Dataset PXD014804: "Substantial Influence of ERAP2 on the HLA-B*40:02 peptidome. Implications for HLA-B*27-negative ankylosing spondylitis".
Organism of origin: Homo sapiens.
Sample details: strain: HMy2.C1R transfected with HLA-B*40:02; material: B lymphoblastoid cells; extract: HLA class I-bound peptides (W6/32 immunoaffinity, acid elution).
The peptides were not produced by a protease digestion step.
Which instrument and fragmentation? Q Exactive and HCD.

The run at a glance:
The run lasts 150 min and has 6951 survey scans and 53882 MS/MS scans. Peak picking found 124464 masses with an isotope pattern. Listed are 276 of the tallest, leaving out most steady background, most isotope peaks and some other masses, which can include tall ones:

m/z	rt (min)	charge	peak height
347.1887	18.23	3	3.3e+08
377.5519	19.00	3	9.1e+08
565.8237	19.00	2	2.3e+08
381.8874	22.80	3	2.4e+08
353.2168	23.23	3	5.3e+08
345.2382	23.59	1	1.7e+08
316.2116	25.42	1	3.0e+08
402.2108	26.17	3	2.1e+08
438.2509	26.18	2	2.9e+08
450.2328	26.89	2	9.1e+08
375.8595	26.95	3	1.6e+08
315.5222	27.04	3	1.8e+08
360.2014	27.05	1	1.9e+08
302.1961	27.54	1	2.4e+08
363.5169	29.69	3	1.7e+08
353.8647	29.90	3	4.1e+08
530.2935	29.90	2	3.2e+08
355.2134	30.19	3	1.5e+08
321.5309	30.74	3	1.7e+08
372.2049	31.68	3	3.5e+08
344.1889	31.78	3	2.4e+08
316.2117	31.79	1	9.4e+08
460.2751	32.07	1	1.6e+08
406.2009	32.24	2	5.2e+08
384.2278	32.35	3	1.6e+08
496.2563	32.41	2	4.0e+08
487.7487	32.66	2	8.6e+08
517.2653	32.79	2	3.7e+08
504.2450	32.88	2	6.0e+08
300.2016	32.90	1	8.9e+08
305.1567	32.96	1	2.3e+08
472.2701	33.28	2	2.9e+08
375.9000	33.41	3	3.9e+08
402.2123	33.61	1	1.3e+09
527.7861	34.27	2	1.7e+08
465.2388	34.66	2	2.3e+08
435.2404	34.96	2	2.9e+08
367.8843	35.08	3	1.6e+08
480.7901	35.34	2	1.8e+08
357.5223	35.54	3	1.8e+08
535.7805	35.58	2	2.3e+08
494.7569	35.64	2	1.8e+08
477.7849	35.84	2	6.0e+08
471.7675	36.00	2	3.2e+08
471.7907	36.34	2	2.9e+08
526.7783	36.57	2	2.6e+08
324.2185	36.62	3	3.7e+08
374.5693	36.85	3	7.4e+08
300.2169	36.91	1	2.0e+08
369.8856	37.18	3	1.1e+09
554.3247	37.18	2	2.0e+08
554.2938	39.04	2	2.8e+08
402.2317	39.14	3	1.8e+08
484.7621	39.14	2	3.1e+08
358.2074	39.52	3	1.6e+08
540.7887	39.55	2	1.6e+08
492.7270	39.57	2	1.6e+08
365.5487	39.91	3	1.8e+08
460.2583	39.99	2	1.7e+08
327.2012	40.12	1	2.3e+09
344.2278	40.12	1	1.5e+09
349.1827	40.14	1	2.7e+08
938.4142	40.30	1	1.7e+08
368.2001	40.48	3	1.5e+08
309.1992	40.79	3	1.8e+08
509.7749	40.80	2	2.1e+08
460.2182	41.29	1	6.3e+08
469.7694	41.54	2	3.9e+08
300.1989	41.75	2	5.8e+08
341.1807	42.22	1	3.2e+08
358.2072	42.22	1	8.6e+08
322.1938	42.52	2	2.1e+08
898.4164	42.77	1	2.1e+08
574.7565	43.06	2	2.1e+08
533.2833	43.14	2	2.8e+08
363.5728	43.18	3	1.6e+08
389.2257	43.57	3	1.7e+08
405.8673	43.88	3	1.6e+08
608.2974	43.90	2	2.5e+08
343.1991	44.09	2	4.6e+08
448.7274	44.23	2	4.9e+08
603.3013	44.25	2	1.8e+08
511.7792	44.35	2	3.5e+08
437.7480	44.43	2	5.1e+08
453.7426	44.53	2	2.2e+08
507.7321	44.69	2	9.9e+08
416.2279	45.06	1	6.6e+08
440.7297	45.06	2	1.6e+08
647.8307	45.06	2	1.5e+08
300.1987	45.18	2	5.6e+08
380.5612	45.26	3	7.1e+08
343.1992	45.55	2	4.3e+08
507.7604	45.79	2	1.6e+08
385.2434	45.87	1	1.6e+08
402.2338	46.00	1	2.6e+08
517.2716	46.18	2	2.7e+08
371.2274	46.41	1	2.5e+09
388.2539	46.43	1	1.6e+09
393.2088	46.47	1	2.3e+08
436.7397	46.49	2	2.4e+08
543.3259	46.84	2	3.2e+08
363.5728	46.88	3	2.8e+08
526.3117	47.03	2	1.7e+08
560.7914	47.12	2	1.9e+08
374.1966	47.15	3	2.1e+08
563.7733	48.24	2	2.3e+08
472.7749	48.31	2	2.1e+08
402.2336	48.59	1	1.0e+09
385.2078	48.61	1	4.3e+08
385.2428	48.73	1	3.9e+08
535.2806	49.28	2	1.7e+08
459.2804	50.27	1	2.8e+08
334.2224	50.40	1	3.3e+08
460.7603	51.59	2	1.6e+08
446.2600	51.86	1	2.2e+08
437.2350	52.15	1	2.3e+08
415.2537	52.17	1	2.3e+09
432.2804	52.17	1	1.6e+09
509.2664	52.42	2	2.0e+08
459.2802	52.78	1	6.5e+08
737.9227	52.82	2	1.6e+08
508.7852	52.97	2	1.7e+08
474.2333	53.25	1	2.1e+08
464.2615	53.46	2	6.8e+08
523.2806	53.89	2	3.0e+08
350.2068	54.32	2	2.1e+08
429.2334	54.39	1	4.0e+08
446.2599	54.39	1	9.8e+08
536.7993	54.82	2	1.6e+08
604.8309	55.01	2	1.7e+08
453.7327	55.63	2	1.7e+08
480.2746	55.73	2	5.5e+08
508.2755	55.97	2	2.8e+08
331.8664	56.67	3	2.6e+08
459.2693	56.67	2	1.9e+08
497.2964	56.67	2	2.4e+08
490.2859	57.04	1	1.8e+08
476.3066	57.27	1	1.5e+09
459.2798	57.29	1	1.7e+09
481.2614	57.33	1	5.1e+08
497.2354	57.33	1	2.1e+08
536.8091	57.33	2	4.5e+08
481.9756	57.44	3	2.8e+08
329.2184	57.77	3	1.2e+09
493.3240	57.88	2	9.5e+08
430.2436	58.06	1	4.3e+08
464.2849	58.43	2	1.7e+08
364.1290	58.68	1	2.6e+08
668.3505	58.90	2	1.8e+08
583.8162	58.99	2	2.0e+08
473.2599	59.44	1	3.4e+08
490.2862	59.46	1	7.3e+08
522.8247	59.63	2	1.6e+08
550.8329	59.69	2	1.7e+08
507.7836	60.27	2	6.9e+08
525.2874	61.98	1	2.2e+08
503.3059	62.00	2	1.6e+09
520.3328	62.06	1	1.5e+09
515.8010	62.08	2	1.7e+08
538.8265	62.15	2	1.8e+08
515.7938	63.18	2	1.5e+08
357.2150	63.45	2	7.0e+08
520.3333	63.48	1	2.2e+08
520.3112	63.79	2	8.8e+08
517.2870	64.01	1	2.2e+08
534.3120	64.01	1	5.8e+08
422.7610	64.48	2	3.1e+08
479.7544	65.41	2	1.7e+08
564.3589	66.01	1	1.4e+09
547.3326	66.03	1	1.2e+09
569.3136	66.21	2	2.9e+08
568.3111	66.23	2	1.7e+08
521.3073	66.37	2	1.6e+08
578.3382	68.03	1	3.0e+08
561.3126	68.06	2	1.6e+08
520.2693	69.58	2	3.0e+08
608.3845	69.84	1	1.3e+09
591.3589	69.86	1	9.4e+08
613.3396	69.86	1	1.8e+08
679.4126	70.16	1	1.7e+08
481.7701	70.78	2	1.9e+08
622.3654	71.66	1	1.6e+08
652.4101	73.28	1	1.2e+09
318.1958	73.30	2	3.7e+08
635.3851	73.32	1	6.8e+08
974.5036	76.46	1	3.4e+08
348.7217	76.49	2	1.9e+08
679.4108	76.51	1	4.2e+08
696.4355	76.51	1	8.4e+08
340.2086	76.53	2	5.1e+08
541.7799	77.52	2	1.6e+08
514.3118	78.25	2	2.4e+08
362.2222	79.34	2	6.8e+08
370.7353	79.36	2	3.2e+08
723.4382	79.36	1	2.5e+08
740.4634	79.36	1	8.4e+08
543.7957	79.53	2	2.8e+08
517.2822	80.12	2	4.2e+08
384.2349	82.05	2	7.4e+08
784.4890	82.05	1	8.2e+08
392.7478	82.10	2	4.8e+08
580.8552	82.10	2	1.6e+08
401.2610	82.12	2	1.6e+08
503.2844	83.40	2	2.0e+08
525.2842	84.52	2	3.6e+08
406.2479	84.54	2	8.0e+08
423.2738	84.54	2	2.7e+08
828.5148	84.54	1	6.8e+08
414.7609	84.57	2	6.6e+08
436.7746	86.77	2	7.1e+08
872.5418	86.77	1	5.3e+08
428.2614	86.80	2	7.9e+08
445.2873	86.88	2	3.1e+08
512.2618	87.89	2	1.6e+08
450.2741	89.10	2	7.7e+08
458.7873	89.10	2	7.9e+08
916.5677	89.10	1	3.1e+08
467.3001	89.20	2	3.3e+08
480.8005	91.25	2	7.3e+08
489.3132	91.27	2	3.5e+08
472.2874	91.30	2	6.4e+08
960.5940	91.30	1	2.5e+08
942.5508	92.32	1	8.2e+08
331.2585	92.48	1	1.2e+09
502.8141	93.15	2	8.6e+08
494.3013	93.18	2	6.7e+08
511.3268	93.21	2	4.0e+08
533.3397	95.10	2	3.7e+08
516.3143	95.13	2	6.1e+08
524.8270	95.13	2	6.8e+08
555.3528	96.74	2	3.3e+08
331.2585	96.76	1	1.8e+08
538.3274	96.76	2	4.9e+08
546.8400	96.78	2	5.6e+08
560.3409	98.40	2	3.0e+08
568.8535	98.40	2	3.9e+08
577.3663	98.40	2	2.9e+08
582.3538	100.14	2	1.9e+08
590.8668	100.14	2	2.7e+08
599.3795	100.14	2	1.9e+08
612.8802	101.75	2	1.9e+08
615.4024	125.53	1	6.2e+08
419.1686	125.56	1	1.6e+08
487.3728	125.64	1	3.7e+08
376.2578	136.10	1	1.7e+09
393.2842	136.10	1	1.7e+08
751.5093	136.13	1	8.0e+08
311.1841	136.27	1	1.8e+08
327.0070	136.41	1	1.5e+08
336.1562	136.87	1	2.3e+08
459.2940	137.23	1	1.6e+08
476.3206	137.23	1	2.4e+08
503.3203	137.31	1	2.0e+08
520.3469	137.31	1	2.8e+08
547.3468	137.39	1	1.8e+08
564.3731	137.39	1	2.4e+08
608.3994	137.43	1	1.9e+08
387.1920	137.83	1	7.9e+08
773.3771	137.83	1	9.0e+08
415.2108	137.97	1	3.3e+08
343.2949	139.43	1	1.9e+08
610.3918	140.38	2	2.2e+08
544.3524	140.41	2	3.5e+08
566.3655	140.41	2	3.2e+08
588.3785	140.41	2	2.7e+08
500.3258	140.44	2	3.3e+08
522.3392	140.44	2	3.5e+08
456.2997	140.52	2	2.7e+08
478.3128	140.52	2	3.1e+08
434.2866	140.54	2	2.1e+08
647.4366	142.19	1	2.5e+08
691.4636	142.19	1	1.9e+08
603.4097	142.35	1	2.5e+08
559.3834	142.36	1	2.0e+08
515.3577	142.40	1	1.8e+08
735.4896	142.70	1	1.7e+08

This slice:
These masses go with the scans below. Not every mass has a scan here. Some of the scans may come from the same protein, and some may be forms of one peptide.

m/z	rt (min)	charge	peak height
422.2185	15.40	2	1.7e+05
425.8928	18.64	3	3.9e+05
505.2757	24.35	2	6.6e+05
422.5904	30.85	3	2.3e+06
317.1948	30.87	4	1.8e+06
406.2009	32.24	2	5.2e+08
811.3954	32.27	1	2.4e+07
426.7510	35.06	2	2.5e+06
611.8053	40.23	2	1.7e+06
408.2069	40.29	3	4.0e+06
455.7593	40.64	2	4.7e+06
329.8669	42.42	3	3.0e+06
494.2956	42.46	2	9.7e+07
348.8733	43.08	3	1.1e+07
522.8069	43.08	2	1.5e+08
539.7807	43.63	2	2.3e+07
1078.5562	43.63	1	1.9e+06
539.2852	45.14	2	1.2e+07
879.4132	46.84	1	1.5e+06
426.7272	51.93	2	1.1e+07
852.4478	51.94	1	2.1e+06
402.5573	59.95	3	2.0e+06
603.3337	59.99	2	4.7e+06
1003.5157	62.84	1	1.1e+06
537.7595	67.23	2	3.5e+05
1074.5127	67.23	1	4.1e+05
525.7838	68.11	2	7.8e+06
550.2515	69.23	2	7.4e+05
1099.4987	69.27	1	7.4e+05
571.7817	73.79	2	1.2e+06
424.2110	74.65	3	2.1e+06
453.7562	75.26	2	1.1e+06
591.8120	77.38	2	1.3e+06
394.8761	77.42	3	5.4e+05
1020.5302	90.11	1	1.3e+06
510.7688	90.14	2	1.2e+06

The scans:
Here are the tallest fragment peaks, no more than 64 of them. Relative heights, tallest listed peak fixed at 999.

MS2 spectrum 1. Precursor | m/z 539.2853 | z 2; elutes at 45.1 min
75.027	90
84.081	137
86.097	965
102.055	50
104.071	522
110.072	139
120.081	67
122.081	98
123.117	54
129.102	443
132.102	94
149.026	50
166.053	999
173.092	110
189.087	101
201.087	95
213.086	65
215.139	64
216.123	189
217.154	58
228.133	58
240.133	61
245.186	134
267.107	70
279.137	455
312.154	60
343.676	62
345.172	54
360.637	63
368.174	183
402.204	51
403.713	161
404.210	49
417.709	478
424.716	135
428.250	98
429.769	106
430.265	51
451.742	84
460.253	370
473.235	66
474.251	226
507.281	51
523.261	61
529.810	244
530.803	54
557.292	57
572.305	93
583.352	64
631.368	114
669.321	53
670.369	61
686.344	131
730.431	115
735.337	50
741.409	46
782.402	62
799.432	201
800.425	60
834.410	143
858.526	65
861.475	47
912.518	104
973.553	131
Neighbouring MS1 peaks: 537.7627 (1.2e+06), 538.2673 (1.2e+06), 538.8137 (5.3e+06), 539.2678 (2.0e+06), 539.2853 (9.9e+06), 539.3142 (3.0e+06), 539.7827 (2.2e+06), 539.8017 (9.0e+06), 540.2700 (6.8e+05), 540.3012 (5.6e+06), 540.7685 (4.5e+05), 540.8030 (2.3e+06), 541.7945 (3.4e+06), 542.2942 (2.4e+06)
Likeliest peptide: SEKQVNILM[Oxidation]
Match probability: 98%
Protein: Exocyst complex component 1 (EXOC1, Q9NV70)
Peak assignments: 84.081 immonium K-NH3, 86.097 immonium L/I, 102.055 immonium E, 166.053 y_1, 189.087 a_2, 215.139 y_2-CH4SO, 279.137 y_2, 343.676 b_6^2, 345.172 b_3, 473.235 b_4, 507.281 precursor-CH4SO^2, 572.305 b_5, 669.321 b_6-NH3, 686.344 b_6, 782.402 b_7-NH3, 799.432 b_7, 861.475 y_7, 912.518 b_8

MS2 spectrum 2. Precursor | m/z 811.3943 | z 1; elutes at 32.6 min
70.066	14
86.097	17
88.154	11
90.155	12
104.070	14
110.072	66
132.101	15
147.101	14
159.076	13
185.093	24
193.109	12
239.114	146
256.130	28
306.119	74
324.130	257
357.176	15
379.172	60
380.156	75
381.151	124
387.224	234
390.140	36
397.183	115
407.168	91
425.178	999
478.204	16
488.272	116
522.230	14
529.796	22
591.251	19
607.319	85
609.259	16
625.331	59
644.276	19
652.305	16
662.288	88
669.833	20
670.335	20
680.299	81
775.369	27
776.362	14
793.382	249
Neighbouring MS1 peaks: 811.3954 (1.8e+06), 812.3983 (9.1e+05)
Likeliest peptide: GEHTPSAL
Match probability: 99%
Protein: Fructose-bisphosphate aldolase A (ALDOA, P04075)
Peak assignments: 70.066 immonium P, 86.097 immonium L/I, 110.072 immonium H, 132.101 y_1, 159.076 a_2, 185.093 int PS, 239.114 int HT, 256.130 int PSA, 324.130 b_3, 357.176 int TPSA, 387.224 y_4, 397.183 a_4, 407.168 b_4-H2O, 425.178 b_4, 488.272 y_5, 522.230 b_5, 591.251 b_6-H2O, 607.319 y_6-H2O, 609.259 b_6, 625.331 y_6, 652.305 a_7, 662.288 b_7-H2O, 680.299 b_7, 793.382 precursor-H2O

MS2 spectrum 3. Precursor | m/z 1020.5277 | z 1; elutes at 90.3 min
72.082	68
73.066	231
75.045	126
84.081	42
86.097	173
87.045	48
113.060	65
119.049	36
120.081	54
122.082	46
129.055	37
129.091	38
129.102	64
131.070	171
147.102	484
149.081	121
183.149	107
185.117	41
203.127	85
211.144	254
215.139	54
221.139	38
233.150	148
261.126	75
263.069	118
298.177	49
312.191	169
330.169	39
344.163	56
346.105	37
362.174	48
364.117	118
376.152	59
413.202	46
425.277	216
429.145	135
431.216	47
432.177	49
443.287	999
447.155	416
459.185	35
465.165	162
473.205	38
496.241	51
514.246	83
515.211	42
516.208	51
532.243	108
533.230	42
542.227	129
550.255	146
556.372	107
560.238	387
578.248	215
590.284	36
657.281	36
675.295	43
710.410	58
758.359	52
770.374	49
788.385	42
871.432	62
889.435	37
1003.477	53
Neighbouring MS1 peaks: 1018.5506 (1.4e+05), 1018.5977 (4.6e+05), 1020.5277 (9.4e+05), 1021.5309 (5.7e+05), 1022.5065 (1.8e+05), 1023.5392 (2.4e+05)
Likeliest peptide: M[Oxidation]DTTLPLTL
Match probability: 99%
Protein: Prolyl endopeptidase-like (PREPL, Q4J6C6)
Peak assignments: 86.097 immonium L/I, 183.149 int LP-CO, 211.144 int LP, 215.139 y_2-H2O, 233.150 y_2, 263.069 b_2, 312.191 int TLP, 364.117 b_3, 425.277 y_4-H2O, 431.216 int DTTL, 443.287 y_4, 447.155 b_4-H2O, 465.165 b_4, 550.255 a_5, 556.372 y_5, 560.238 b_5-H2O, 578.248 b_5, 675.295 b_6, 770.374 b_7-H2O, 788.385 b_7, 871.432 b_8-H2O, 889.435 b_8

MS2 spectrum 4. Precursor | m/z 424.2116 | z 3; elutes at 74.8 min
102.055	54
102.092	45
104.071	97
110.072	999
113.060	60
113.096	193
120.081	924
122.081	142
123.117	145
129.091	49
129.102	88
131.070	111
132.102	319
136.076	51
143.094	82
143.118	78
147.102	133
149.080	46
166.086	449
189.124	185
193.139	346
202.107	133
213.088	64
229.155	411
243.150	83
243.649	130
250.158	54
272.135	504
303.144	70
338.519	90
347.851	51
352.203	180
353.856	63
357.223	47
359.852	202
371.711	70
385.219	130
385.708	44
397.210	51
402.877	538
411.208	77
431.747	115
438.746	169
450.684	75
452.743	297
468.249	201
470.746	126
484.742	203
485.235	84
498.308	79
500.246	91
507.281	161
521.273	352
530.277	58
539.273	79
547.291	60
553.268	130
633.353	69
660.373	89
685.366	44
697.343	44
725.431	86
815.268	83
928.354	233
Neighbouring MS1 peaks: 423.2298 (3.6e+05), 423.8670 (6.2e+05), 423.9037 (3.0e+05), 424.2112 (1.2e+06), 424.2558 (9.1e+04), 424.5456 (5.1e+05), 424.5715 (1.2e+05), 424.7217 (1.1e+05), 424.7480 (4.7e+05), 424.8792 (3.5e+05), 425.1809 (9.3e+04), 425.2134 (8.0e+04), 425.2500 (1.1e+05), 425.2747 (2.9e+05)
Likeliest peptide: RDVRM[Oxidation]FFHF
Match probability: 90%
Protein: Cold shock domain-containing protein E1 (CSDE1, O75534)
Peak assignments: 110.072 immonium H, 120.081 immonium F, 166.086 y_1, 272.135 b_2, 303.144 y_2, 402.877 precursor-CH4SO^3, 411.208 b_6^2, 468.249 y_7-CH4SO^2, 484.742 b_7^2, 500.246 y_7^2, 553.268 b_8^2

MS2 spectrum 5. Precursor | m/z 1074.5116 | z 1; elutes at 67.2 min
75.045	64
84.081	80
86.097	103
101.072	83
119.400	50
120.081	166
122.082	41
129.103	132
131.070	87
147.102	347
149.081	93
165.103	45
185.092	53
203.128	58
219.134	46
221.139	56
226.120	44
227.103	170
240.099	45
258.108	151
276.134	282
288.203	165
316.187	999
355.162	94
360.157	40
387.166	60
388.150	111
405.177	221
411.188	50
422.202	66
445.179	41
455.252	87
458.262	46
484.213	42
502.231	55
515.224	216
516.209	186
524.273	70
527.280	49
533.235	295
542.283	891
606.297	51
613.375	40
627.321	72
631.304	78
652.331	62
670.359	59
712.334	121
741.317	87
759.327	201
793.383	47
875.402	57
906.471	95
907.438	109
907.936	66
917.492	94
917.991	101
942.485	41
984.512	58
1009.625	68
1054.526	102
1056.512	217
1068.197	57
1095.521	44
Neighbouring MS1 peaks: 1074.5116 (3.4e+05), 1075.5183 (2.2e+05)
Likeliest peptide: QEFQPEPSL
Match probability: 99%
Protein: Leucine-rich repeat and calponin homology domain-containing protein 1 (LRCH1, Q9Y2L9)
Peak assignments: 86.097 immonium L/I, 101.072 a_1, 120.081 immonium F, 185.092 int PS, 219.134 y_2, 226.120 int QP, 227.103 int PE, 258.108 b_2, 276.134 int FQ, 316.187 y_3, 355.162 int QPE, 405.177 b_3, 411.188 int PEPS, 502.231 int EFQP, 515.224 b_4-H2O, 516.209 b_4-NH3, 524.273 y_5-H2O, 533.235 b_4, 542.283 y_5, 652.331 y_6-H2O, 741.317 b_6-H2O, 759.327 b_6

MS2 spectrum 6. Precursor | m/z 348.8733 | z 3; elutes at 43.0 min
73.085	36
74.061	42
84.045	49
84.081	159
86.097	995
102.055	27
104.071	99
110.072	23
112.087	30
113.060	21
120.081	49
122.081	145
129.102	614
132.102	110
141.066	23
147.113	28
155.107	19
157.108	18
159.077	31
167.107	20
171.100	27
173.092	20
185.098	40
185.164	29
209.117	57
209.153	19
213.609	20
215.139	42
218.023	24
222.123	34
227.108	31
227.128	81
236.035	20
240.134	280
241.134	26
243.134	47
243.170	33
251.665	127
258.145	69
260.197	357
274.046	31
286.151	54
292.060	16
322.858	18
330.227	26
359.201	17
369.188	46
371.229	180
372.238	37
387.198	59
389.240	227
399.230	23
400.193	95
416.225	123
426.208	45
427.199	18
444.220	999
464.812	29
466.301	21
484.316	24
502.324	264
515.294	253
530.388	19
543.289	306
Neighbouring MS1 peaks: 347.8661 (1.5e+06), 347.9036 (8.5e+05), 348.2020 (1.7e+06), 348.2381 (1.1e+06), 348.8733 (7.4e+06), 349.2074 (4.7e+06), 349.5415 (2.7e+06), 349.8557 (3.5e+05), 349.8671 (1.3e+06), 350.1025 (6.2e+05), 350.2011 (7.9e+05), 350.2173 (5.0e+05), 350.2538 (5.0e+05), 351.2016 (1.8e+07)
Likeliest peptide: RETGVIEKL
Match probability: 99%
Protein: Cold shock domain-containing protein E1 (CSDE1, O75534)
Peak assignments: 74.061 immonium T, 84.045 immonium E-H2O, 84.081 immonium K-NH3, 86.097 immonium L/I, 102.055 immonium E, 112.087 immonium R-NH3, 132.102 y_1, 141.066 int TG-H2O, 159.077 int TG, 185.098 b_3-H2O^2, 213.609 b_4-H2O^2, 215.139 int IE-CO, 240.134 int EK-H2O, 243.134 int IE, 243.170 y_2-NH3, 251.665 y_4^2, 258.145 int EK, 260.197 y_2, 286.151 b_2, 359.201 a_3, 369.188 b_3-H2O, 371.229 y_3-H2O, 387.198 b_3, 389.240 y_3, 416.225 a_4, 426.208 b_4-H2O, 444.220 b_4, 484.316 y_4-H2O, 502.324 y_4, 515.294 a_5, 543.289 b_5

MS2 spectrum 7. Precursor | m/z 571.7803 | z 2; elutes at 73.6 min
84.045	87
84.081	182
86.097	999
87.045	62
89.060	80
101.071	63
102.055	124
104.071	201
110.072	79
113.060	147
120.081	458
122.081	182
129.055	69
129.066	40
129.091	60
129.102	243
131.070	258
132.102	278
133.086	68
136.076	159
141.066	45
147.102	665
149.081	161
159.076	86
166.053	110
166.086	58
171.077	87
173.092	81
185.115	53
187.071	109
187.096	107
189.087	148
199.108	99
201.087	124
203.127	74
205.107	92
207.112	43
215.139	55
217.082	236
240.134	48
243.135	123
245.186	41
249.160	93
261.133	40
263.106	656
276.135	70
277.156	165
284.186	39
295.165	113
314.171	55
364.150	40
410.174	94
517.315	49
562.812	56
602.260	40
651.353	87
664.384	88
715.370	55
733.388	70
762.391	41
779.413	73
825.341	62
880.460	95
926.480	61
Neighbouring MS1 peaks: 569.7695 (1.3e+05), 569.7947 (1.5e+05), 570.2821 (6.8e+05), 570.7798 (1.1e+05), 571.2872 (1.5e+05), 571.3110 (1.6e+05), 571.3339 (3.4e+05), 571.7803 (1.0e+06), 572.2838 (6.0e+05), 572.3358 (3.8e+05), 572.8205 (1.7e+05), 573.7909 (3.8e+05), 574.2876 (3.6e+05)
Likeliest peptide: TDFQKIFPM[Oxidation]
Match probability: 99%
Protein: Proteasome subunit beta type-3 (PSMB3, P49720)
Peak assignments: 84.045 immonium Q-NH3, 84.081 immonium K-NH3, 86.097 immonium L/I, 101.071 immonium Q, 102.055 y_1-CH4SO, 120.081 immonium F, 166.053 y_1, 189.087 a_2, 199.108 y_2-CH4SO, 217.082 b_2, 263.106 y_2, 364.150 b_3, 410.174 y_3, 517.315 int FQKI, 651.353 y_5, 715.370 b_6-H2O, 733.388 b_6, 762.391 y_6-NH3, 779.413 y_6, 880.460 b_7, 926.480 y_7

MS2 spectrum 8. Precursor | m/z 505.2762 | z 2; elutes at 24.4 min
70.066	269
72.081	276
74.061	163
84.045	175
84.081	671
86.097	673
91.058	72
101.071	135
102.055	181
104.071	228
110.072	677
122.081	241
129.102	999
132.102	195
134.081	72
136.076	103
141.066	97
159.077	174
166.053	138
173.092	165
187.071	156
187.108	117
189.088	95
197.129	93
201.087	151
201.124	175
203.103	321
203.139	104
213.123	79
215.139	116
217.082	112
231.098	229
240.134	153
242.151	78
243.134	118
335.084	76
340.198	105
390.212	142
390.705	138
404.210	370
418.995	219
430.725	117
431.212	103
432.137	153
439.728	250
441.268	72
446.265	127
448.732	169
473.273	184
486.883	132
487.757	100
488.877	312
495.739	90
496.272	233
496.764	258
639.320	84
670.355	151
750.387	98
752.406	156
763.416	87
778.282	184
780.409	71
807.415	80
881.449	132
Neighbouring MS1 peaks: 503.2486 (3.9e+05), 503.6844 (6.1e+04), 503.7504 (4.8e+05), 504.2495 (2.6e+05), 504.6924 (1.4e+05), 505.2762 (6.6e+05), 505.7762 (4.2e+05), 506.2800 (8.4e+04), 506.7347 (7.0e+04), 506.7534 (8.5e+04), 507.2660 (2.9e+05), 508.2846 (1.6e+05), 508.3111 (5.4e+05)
Likeliest peptide: KEINNAHAI
Match probability: 99%
Protein: DnaJ homolog subfamily C member 5B (DNAJC5B, Q9UF47) (or a close relative)
Peak assignments: 84.045 immonium E-H2O, 84.081 immonium K-NH3, 86.097 immonium L/I, 102.055 immonium E, 110.072 immonium H, 132.102 y_1, 203.139 y_2, 240.134 b_2-H2O, 340.198 y_3, 404.210 b_7^2, 430.725 b_8-H2O^2, 431.212 b_8-NH3^2, 439.728 b_8^2, 496.272 precursor-H2O^2, 496.764 precursor-NH3^2, 639.320 y_6, 670.355 b_6, 752.406 y_7, 807.415 b_7, 881.449 y_8

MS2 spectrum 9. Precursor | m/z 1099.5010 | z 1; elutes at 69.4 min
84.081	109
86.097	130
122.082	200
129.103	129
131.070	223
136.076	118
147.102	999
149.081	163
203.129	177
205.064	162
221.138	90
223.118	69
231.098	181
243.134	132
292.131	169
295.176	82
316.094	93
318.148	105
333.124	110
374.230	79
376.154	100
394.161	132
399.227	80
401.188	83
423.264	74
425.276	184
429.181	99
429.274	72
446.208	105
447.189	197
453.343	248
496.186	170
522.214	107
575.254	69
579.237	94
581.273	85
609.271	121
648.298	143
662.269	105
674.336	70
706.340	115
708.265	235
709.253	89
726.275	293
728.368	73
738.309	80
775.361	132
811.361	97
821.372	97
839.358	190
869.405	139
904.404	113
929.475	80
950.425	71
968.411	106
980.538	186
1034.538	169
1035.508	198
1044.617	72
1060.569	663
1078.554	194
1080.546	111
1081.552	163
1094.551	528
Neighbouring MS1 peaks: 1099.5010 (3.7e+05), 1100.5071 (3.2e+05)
Likeliest peptide: TEYQGM[Oxidation]IEI
Match probability: 99%
Protein: Cold shock domain-containing protein E1 (CSDE1, O75534)
Peak assignments: 86.097 immonium L/I, 136.076 immonium Y, 231.098 b_2, 243.134 y_2-H2O, 374.230 y_3, 394.161 b_3, 522.214 b_4, 579.237 b_5, 706.340 y_6, 708.265 b_6-H2O, 709.253 b_6-NH3, 726.275 b_6, 775.361 b_7-CH4SO, 811.361 a_7, 839.358 b_7, 869.405 y_7, 904.404 b_8-CH4SO, 968.411 b_8

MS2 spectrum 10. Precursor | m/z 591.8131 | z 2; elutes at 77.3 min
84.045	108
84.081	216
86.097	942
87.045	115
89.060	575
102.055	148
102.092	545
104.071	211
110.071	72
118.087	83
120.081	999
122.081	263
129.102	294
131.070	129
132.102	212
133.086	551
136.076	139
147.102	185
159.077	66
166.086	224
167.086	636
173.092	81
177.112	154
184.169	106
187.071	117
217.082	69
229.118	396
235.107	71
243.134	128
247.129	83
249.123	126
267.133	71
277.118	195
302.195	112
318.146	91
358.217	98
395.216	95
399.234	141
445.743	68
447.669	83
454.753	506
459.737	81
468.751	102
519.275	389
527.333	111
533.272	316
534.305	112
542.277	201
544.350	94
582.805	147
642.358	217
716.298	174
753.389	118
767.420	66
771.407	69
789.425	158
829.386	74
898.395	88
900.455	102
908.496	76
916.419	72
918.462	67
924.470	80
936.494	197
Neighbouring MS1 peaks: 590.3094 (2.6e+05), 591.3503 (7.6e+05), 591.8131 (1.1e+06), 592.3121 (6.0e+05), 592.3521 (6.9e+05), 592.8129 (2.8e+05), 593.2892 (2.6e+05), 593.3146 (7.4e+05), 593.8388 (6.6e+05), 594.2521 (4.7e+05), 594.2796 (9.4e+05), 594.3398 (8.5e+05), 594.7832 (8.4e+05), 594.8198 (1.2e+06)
Likeliest peptide: REIKDFFEV
Match probability: 99%
Protein: Exocyst complex component 1 (EXOC1, Q9NV70)
Peak assignments: 84.045 immonium E-H2O, 84.081 immonium K-NH3, 86.097 immonium L/I, 102.055 immonium E, 118.087 y_1, 120.081 immonium F, 229.118 y_2-H2O, 247.129 y_2, 395.216 b_6^2, 399.234 b_3, 468.751 b_7^2, 527.333 b_4, 533.272 b_8^2, 582.805 precursor-H2O^2, 642.358 b_5, 789.425 b_6, 908.496 a_7, 936.494 b_7

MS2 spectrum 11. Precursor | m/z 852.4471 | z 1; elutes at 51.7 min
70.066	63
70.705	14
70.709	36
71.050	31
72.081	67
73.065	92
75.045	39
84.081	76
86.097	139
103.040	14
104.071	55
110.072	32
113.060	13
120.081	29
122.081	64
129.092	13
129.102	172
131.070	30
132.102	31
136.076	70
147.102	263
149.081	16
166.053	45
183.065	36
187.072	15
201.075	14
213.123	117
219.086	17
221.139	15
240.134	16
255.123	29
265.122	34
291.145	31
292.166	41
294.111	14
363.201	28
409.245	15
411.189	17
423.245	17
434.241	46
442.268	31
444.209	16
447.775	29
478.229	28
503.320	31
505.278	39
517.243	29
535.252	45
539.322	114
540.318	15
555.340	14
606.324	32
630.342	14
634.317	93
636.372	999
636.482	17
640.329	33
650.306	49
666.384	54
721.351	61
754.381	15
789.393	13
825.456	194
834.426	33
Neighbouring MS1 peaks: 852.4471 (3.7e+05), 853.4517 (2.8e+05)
Likeliest peptide: ADYKGVSL
Match probability: 90%
Protein: Alpha-tocopherol transfer protein-like (TTPAL, Q9BTX7)
Peak assignments: 72.081 immonium V, 84.081 immonium K-NH3, 86.097 immonium L/I, 132.102 y_1, 136.076 immonium Y, 187.072 b_2, 478.229 b_4, 503.320 y_5, 517.243 b_5-H2O, 535.252 b_5, 606.324 a_6, 634.317 b_6, 666.384 y_6, 721.351 b_7

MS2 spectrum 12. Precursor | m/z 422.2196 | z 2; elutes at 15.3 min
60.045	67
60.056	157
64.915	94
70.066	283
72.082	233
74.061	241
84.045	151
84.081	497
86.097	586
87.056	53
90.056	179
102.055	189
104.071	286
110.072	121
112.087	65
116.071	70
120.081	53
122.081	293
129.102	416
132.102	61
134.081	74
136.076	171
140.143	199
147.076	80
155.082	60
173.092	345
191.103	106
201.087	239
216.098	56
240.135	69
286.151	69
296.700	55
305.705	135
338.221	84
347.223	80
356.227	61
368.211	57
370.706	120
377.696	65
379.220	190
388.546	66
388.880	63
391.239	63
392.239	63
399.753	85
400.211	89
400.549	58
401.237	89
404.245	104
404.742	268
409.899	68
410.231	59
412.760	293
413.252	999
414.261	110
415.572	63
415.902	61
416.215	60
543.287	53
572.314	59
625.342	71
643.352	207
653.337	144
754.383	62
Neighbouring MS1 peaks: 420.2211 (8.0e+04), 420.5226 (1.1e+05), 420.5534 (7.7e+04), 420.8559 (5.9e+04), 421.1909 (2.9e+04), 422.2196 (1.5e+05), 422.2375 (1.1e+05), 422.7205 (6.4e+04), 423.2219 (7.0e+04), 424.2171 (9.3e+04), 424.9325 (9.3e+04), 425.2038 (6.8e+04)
Likeliest peptide: AEARPGATA
Match probability: 99%
Protein: RUN domain-containing protein 1 (RUNDC1, Q96C34)
Peak assignments: 70.066 immonium P, 74.061 immonium T, 84.045 immonium E-H2O, 90.056 y_1, 102.055 immonium E, 112.087 immonium R-NH3, 173.092 a_2, 191.103 y_2, 201.087 b_2, 377.696 b_8^2, 416.215 y_5, 572.314 y_6, 625.342 y_7-H2O, 643.352 y_7, 653.337 b_7, 754.383 b_8

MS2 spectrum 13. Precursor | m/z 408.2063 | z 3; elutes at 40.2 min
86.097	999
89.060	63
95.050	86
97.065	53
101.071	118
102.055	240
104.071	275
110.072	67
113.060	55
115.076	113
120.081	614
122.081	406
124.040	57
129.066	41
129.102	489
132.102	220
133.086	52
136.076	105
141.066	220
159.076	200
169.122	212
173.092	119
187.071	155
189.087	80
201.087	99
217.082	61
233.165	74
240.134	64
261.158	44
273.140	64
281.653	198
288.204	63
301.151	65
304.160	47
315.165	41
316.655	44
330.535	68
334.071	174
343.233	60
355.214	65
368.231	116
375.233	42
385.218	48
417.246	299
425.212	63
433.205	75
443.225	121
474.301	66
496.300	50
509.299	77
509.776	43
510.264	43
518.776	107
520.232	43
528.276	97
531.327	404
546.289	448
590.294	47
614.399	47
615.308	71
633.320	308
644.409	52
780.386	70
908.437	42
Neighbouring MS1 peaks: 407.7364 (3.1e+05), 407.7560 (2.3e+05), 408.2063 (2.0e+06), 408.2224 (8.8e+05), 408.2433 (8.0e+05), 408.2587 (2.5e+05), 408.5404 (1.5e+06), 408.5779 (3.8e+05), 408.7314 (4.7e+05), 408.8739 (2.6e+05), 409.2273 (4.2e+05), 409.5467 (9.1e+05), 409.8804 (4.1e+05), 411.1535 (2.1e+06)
Likeliest peptide: GEKQFSEERI
Match probability: 99%
Protein: Flap endonuclease 1 (FEN1, P39748)
Peak assignments: 86.097 immonium L/I, 101.071 immonium Q, 102.055 immonium E, 120.081 immonium F, 132.102 y_1, 159.076 a_2, 187.071 b_2, 189.087 int SE-CO, 217.082 int SE, 288.204 y_2, 315.165 b_3, 417.246 y_3, 425.212 b_4-H2O, 443.225 b_4, 510.264 y_8-NH3^2, 518.776 y_8^2, 528.276 y_4-H2O, 546.289 y_4, 590.294 b_5, 615.308 y_5-H2O, 633.320 y_5, 780.386 y_6

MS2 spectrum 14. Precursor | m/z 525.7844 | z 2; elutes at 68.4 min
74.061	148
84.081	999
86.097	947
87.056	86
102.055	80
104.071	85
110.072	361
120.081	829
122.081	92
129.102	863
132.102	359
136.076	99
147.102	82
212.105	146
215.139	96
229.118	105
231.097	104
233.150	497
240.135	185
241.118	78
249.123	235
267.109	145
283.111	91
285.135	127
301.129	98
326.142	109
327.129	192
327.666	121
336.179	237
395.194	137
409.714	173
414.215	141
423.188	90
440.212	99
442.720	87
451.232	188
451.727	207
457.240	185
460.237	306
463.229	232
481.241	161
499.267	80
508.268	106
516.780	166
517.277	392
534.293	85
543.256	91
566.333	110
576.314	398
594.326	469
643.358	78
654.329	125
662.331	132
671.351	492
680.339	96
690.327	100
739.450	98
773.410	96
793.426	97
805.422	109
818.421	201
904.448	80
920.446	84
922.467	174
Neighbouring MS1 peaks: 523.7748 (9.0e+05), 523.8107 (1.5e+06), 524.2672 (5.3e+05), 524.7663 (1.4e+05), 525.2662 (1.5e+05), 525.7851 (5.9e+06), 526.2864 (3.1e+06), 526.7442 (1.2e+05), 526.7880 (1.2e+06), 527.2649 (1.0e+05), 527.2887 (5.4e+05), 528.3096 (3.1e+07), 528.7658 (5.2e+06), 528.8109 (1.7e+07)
Likeliest peptide: KEIYHFTL
Match probability: 99%
Protein: COP9 signalosome complex subunit 4 (COPS4, Q9BT78)
Peak assignments: 74.061 immonium T, 84.081 immonium K-NH3, 86.097 immonium L/I, 102.055 immonium E, 110.072 immonium H, 120.081 immonium F, 132.102 y_1, 136.076 immonium Y, 215.139 y_2-H2O, 233.150 y_2, 240.135 b_2-H2O, 241.118 b_2-NH3, 249.123 int FT, 285.135 int HF, 301.129 int YH, 327.666 b_5-NH3^2, 336.179 b_5^2, 409.714 b_6^2, 414.215 int IYH, 451.232 b_7-H2O^2, 451.727 b_7-NH3^2, 460.237 b_7^2, 499.267 y_4-H2O, 516.780 precursor-H2O^2, 517.277 y_4, 534.293 b_4, 543.256 int EIYH, 643.358 a_5, 654.329 b_5-NH3, 662.331 y_5-H2O, 671.351 b_5, 680.339 y_5, 793.426 y_6, 818.421 b_6, 922.467 y_7
Probable co-eluting peptide: HELTIPNNL, 2+, precursor 525.78. Ions: 267.109 b_2, 457.240 y_4, 481.241 b_4, 594.326 b_5, 805.422 b_7

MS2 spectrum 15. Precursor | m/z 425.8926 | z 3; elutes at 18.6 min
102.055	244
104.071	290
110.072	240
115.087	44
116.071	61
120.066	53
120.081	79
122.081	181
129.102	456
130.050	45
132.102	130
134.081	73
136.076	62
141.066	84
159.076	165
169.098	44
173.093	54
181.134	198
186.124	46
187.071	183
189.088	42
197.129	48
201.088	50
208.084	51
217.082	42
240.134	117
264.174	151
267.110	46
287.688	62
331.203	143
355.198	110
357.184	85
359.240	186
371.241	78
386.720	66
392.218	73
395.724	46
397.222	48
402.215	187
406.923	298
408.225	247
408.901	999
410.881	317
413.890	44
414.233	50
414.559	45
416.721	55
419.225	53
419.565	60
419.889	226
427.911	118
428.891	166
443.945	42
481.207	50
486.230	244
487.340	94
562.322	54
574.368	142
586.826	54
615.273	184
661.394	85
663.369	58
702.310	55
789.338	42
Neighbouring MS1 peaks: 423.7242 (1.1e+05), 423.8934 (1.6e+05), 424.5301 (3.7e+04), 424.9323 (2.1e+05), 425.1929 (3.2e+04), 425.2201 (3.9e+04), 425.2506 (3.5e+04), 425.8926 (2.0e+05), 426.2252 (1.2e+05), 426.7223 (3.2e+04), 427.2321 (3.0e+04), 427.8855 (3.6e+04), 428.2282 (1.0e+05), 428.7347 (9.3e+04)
Likeliest peptide: REAEESSKIRA
Match probability: 99%
Protein: Signal recognition particle receptor subunit alpha (SRPRA, P08240)
Peak assignments: 102.055 immonium E, 287.688 y_5^2, 331.203 y_6^2, 357.184 b_3, 359.240 y_3, 386.720 y_7-H2O^2, 395.724 y_7^2, 419.889 precursor-H2O^3, 486.230 b_4, 487.340 y_4, 574.368 y_5, 615.273 b_5, 661.394 y_6, 702.310 b_6, 789.338 b_7

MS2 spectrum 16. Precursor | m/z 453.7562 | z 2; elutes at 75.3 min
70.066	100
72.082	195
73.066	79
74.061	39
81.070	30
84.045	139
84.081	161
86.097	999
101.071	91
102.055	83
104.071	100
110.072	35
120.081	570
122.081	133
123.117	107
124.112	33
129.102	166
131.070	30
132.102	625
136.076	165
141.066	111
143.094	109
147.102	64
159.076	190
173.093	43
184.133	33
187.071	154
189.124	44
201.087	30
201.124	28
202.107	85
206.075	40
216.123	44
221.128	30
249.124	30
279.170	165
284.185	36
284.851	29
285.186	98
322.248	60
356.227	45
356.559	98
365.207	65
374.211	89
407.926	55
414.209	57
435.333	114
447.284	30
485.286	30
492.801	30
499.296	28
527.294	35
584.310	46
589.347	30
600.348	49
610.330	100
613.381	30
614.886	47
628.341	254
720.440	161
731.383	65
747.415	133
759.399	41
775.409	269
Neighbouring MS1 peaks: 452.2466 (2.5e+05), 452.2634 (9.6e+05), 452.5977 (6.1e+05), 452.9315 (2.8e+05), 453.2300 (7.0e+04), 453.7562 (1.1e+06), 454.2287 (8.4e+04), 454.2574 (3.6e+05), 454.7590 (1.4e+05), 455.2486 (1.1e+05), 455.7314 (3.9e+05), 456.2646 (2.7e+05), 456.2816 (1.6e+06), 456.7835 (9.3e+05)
Likeliest peptide: GEARLTFL
Match probability: 99%
Protein: Oxysterol-binding protein-related protein 8 (OSBPL8, Q9BZF1)
Peak assignments: 74.061 immonium T, 84.045 immonium E-H2O, 86.097 immonium L/I, 102.055 immonium E, 120.081 immonium F, 132.102 y_1, 159.076 a_2, 173.093 int EA-CO, 187.071 b_2, 201.087 int EA, 221.128 int TF-CO, 249.124 int TF, 279.170 y_2, 414.209 b_4, 499.296 a_5, 527.294 b_5, 600.348 a_6, 610.330 b_6-H2O, 628.341 b_6, 720.440 y_6, 747.415 a_7, 775.409 b_7

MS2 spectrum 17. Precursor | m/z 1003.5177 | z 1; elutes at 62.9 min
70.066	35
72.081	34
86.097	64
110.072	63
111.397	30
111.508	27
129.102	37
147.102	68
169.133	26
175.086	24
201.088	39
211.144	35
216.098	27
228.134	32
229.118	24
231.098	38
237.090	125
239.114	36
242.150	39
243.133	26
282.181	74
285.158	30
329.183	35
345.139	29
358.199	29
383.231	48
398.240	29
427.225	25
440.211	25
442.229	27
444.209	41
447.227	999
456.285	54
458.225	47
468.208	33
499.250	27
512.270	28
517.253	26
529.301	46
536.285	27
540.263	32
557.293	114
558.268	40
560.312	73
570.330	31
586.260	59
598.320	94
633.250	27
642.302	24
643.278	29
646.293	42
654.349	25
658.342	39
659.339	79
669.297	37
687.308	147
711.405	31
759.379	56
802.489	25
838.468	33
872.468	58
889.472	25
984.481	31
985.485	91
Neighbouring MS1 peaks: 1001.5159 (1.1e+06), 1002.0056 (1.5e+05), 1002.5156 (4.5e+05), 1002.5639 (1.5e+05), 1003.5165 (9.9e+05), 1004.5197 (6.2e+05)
Likeliest peptide: VETNLPLAM[Oxidation]
Match probability: 99%
Protein: Transportin-3 (TNPO3, Q9Y5L0)
Peak assignments: 70.066 immonium P, 72.081 immonium V, 86.097 immonium L/I, 211.144 int LP, 216.098 int TN, 228.134 int NL, 229.118 b_2, 231.098 int ET, 237.090 y_2, 282.181 int PLA, 329.183 int TNL, 345.139 int ETN, 383.231 y_4-CH4SO, 444.209 b_4, 447.227 y_4, 458.225 int ETNL, 529.301 a_5, 540.263 b_5-NH3, 557.293 b_5, 560.312 y_5, 654.349 b_6, 711.405 y_7-CH4SO, 838.468 b_8

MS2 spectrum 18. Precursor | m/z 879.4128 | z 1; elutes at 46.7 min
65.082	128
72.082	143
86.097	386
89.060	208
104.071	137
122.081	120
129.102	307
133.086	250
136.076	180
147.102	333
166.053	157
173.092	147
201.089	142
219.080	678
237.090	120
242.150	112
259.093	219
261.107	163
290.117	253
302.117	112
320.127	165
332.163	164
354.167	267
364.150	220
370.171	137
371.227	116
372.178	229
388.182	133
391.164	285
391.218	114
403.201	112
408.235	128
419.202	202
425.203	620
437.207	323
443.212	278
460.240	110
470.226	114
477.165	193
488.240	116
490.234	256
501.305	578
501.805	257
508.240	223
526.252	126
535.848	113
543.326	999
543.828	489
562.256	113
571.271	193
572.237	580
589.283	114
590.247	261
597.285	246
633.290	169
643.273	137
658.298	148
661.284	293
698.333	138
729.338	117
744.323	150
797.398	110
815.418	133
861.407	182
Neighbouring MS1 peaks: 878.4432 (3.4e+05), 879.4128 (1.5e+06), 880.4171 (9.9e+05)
Likeliest peptide: EEIAM[Oxidation]ATV
Match probability: 90%
Other contenders: EEIAM[Oxidation]AVT (5%)
Another sequence also explains some of the peaks.
Protein: Fructose-bisphosphate aldolase A (ALDOA, P04075) (or a close relative)
Peak assignments under the best match: 72.082 immonium V, 86.097 immonium L/I, 259.093 b_2, 290.117 int AM[Oxidation]A, 302.117 int M[Oxidation]AT-H2O, 320.127 int M[Oxidation]AT, 332.163 int IAM[Oxidation], 372.178 b_3, 391.164 int AM[Oxidation]AT, 403.201 int IAM[Oxidation]A, 419.202 y_4-H2O, 425.203 b_4-H2O, 437.207 y_4, 443.212 b_4, 490.234 y_5-H2O, 508.240 y_5, 526.252 b_5-CH4SO, 562.256 a_5, 572.237 b_5-H2O, 590.247 b_5, 597.285 b_6-CH4SO, 633.290 a_6, 643.273 b_6-H2O, 661.284 b_6, 698.333 b_7-CH4SO, 744.323 b_7-H2O, 815.418 precursor-CH4SO, 861.407 precursor-H2O

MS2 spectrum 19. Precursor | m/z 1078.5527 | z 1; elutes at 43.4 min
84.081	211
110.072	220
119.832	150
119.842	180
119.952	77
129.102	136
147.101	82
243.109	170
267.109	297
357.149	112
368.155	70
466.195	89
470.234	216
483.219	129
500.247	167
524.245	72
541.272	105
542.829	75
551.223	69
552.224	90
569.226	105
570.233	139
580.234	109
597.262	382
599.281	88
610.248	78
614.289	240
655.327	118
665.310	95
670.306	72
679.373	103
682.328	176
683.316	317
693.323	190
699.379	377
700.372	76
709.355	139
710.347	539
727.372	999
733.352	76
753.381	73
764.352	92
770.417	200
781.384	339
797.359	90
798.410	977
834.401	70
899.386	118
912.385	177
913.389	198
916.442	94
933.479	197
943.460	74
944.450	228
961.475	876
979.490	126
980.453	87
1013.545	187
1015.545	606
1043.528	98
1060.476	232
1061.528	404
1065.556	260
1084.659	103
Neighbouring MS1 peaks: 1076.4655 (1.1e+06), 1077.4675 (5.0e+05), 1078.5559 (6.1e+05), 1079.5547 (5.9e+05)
Likeliest peptide: KENQNIAYV
Match probability: 99%
Protein: WD repeat-containing protein 76 (WDR76, Q9H967)
Peak assignments: 84.081 immonium K-NH3, 243.109 int NQ, 357.149 int NQN, 470.234 int NQNI, 483.219 b_4-NH3, 500.247 b_4, 597.262 b_5-NH3, 614.289 b_5, 699.379 a_6, 709.355 b_6-H2O, 710.347 b_6-NH3, 727.372 b_6, 770.417 a_7, 781.384 b_7-NH3, 798.410 b_7, 933.479 a_8, 943.460 b_8-H2O, 944.450 b_8-NH3, 961.475 b_8, 1061.528 precursor-NH3

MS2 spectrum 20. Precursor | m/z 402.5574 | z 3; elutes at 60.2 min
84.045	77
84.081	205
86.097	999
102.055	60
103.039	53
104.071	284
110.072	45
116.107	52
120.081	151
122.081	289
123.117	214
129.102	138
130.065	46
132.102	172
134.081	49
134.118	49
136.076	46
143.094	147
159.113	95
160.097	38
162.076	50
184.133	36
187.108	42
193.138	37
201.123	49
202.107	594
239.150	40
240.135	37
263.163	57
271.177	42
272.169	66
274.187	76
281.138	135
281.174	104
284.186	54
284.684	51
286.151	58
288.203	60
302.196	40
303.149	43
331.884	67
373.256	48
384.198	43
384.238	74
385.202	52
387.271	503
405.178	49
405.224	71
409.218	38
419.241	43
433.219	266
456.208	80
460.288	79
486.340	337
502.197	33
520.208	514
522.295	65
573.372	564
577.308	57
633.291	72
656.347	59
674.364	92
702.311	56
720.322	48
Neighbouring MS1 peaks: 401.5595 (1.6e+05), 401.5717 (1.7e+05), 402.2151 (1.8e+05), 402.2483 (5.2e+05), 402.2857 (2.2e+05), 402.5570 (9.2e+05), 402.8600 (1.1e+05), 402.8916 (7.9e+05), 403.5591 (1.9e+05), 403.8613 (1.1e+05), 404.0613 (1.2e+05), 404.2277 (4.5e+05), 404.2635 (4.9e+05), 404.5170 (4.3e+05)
Likeliest peptide: KEM[Oxidation]DLSVVRL
Match probability: 99%
Protein: Nuclear factor NF-kappa-B p105 subunit (NFKB1, P19838)
Peak assignments: 84.045 immonium E-H2O, 84.081 immonium K-NH3, 86.097 immonium L/I, 102.055 immonium E, 132.102 y_1, 159.113 int SV-CO, 187.108 int SV, 201.123 int LS, 240.135 b_2-H2O, 271.177 y_2-NH3, 288.203 y_2, 387.271 y_3, 405.178 b_3, 456.208 b_4-CH4SO, 486.340 y_4, 502.197 b_4-H2O, 520.208 b_4, 573.372 y_5, 633.291 b_5, 702.311 b_6-H2O, 720.322 b_6

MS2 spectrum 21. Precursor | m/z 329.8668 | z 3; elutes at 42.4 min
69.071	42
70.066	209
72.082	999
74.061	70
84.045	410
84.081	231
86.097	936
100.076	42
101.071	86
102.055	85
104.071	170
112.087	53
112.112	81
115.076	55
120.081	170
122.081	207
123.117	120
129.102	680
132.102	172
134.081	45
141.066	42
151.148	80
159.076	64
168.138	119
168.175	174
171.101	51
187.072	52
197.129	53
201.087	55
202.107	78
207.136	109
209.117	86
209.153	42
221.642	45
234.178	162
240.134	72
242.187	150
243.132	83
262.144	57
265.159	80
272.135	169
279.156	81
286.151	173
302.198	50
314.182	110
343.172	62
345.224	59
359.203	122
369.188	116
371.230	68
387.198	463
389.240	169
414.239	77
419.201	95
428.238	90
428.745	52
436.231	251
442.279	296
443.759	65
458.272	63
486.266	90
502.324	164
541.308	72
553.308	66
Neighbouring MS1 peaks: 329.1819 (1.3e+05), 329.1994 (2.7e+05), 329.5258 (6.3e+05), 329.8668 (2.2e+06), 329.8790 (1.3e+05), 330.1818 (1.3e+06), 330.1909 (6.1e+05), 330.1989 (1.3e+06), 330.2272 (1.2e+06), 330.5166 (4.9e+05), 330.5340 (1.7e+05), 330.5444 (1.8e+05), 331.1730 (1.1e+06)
Likeliest peptide: RETVIKEL
Match probability: 99%
Protein: Dynactin subunit 1 (DCTN1, Q14203)
Peak assignments: 72.082 immonium V, 74.061 immonium T, 84.045 immonium E-H2O, 84.081 immonium K-NH3, 86.097 immonium L/I, 102.055 immonium E, 112.087 immonium R-NH3, 132.102 y_1, 243.132 y_2-H2O, 286.151 b_2, 359.203 a_3, 369.188 b_3-H2O, 371.230 y_3-H2O, 387.198 b_3, 389.240 y_3, 428.745 b_7^2, 458.272 a_4, 486.266 b_4, 502.324 y_4

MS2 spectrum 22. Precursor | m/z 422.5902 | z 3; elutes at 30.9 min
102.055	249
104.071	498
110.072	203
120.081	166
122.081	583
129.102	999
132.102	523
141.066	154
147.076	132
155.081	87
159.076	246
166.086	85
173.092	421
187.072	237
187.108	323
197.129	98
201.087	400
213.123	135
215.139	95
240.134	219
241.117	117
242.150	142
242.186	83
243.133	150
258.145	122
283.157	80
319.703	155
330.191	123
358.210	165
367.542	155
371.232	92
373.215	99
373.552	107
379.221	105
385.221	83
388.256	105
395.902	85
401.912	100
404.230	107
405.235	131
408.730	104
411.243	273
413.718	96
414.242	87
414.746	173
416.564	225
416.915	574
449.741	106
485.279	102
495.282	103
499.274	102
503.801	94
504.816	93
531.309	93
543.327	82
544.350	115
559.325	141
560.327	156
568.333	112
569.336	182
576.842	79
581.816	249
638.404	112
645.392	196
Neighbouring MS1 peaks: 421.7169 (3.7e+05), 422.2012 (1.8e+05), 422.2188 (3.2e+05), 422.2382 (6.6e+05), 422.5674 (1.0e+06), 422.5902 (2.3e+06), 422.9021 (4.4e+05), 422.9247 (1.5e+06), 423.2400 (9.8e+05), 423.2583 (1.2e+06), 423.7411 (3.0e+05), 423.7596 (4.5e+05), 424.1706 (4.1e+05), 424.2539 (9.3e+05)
Likeliest peptide: KELEKHKIQL
Match probability: 99%
Protein: Dynactin subunit 1 (DCTN1, Q14203)
Peak assignments: 102.055 immonium E, 110.072 immonium H, 132.102 y_1, 240.134 b_2-H2O, 241.117 b_2-NH3, 242.150 y_2-H2O, 243.133 y_2-NH3, 258.145 b_2, 319.703 y_5^2, 371.232 b_3, 416.915 precursor-NH3^3, 503.801 b_8^2, 504.816 y_8^2, 559.325 b_9-NH3^2, 560.327 y_9-H2O^2, 569.336 y_9^2, 638.404 y_5

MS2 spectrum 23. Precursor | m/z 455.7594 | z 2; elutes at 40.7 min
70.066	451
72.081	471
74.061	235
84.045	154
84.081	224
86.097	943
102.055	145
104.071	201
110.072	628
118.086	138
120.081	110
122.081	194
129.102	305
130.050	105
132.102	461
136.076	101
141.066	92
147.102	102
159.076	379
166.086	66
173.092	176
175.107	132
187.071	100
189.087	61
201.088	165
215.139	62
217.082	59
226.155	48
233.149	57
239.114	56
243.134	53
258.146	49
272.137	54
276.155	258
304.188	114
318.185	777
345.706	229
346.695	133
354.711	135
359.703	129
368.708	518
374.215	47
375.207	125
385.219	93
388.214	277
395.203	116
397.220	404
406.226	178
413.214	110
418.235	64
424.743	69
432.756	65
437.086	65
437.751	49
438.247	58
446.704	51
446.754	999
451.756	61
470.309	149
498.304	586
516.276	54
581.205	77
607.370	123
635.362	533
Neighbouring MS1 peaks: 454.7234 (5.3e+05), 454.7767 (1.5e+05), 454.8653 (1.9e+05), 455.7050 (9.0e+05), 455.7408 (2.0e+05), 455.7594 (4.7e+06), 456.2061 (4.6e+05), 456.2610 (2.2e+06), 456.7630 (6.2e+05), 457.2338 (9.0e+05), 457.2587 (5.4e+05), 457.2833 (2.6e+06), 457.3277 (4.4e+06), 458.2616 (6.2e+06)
Likeliest peptide: RDLIHTGV
Match probability: 99%
Protein: Transportin-3 (TNPO3, Q9Y5L0)
Peak assignments: 72.081 immonium V, 74.061 immonium T, 86.097 immonium L/I, 110.072 immonium H, 118.086 y_1, 141.066 int TG-H2O, 159.076 int TG, 175.107 y_2, 239.114 int HT, 258.146 y_3-H2O, 272.137 b_2, 276.155 y_3, 318.185 b_5^2, 359.703 b_6-H2O^2, 368.708 b_6^2, 385.219 b_3, 388.214 b_7-H2O^2, 395.203 y_4-H2O, 397.220 b_7^2, 413.214 y_4, 446.754 precursor-H2O^2, 470.309 a_4, 498.304 b_4, 607.370 a_5, 635.362 b_5

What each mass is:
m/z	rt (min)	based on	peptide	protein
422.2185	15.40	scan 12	AEARPGATA	RUNDC1
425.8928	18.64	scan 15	REAEESSKIRA	SRPRA
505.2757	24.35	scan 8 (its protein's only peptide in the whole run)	KEINNAHAI	DNAJC5B (or a close relative) (rests on one peptide)
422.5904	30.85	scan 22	KELEKHKIQL	DCTN1
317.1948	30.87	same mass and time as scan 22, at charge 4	KELEKHKIQL	DCTN1
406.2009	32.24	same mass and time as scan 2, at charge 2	GEHTPSAL	ALDOA
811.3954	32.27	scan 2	GEHTPSAL	ALDOA
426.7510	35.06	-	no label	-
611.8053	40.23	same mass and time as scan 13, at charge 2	GEKQFSEERI	FEN1
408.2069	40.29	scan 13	GEKQFSEERI	FEN1
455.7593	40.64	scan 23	RDLIHTGV	TNPO3
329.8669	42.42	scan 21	RETVIKEL	DCTN1
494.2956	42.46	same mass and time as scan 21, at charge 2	RETVIKEL	DCTN1
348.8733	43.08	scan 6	RETGVIEKL	CSDE1
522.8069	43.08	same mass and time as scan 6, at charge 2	RETGVIEKL	CSDE1
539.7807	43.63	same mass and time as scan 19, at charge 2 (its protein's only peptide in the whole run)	KENQNIAYV	WDR76 (rests on one peptide)
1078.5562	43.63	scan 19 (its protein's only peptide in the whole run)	KENQNIAYV	WDR76 (rests on one peptide)
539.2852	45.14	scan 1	SEKQVNILM[Oxidation]	EXOC1
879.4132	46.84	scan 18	EEIAM[Oxidation]ATV	ALDOA (or a close relative)
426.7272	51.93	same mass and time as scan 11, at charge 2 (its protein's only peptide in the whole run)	ADYKGVSL	TTPAL (rests on one peptide)
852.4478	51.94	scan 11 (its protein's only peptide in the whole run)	ADYKGVSL	TTPAL (rests on one peptide)
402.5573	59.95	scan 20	KEM[Oxidation]DLSVVRL	NFKB1
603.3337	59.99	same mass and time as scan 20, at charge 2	KEM[Oxidation]DLSVVRL	NFKB1
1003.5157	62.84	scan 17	VETNLPLAM[Oxidation]	TNPO3
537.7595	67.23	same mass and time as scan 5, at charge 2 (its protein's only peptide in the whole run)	QEFQPEPSL	LRCH1 (rests on one peptide)
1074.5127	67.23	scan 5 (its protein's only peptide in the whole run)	QEFQPEPSL	LRCH1 (rests on one peptide)
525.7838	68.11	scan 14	KEIYHFTL	COPS4
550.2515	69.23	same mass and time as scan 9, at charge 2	TEYQGM[Oxidation]IEI	CSDE1
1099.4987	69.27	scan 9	TEYQGM[Oxidation]IEI	CSDE1
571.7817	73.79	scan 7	TDFQKIFPM[Oxidation]	PSMB3
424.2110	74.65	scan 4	RDVRM[Oxidation]FFHF	CSDE1
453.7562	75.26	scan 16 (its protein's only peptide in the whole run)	GEARLTFL	OSBPL8 (rests on one peptide)
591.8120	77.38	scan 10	REIKDFFEV	EXOC1
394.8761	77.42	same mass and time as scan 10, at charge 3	REIKDFFEV	EXOC1
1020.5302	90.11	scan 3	M[Oxidation]DTTLPLTL	PREPL
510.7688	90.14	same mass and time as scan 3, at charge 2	M[Oxidation]DTTLPLTL	PREPL

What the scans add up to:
- Scans 1 and 10: 2 peptides of Exocyst complex component 1 (EXOC1, Q9NV70). These scans cover residues 210-218 and 420-428 of its 894 residues.
- Scans 2 and 18: 2 peptides of Fructose-bisphosphate aldolase A (ALDOA, P04075). These scans cover residues 155-162 and 247-254 of its 364 residues. 1 of the peptides could also come from a close relative.
- Scans 4, 6 and 9: 3 peptides of Cold shock domain-containing protein E1 (CSDE1, O75534). These scans cover residues 25-33, 368-376 and 613-621 of its 798 residues.
- Scans 17 and 23: 2 peptides of Transportin-3 (TNPO3, Q9Y5L0). These scans cover residues 259-267 and 800-807 of its 923 residues.
- Scans 21 and 22: 2 peptides of Dynactin subunit 1 (DCTN1, Q14203). These scans cover residues 246-255 and 948-955 of its 1278 residues.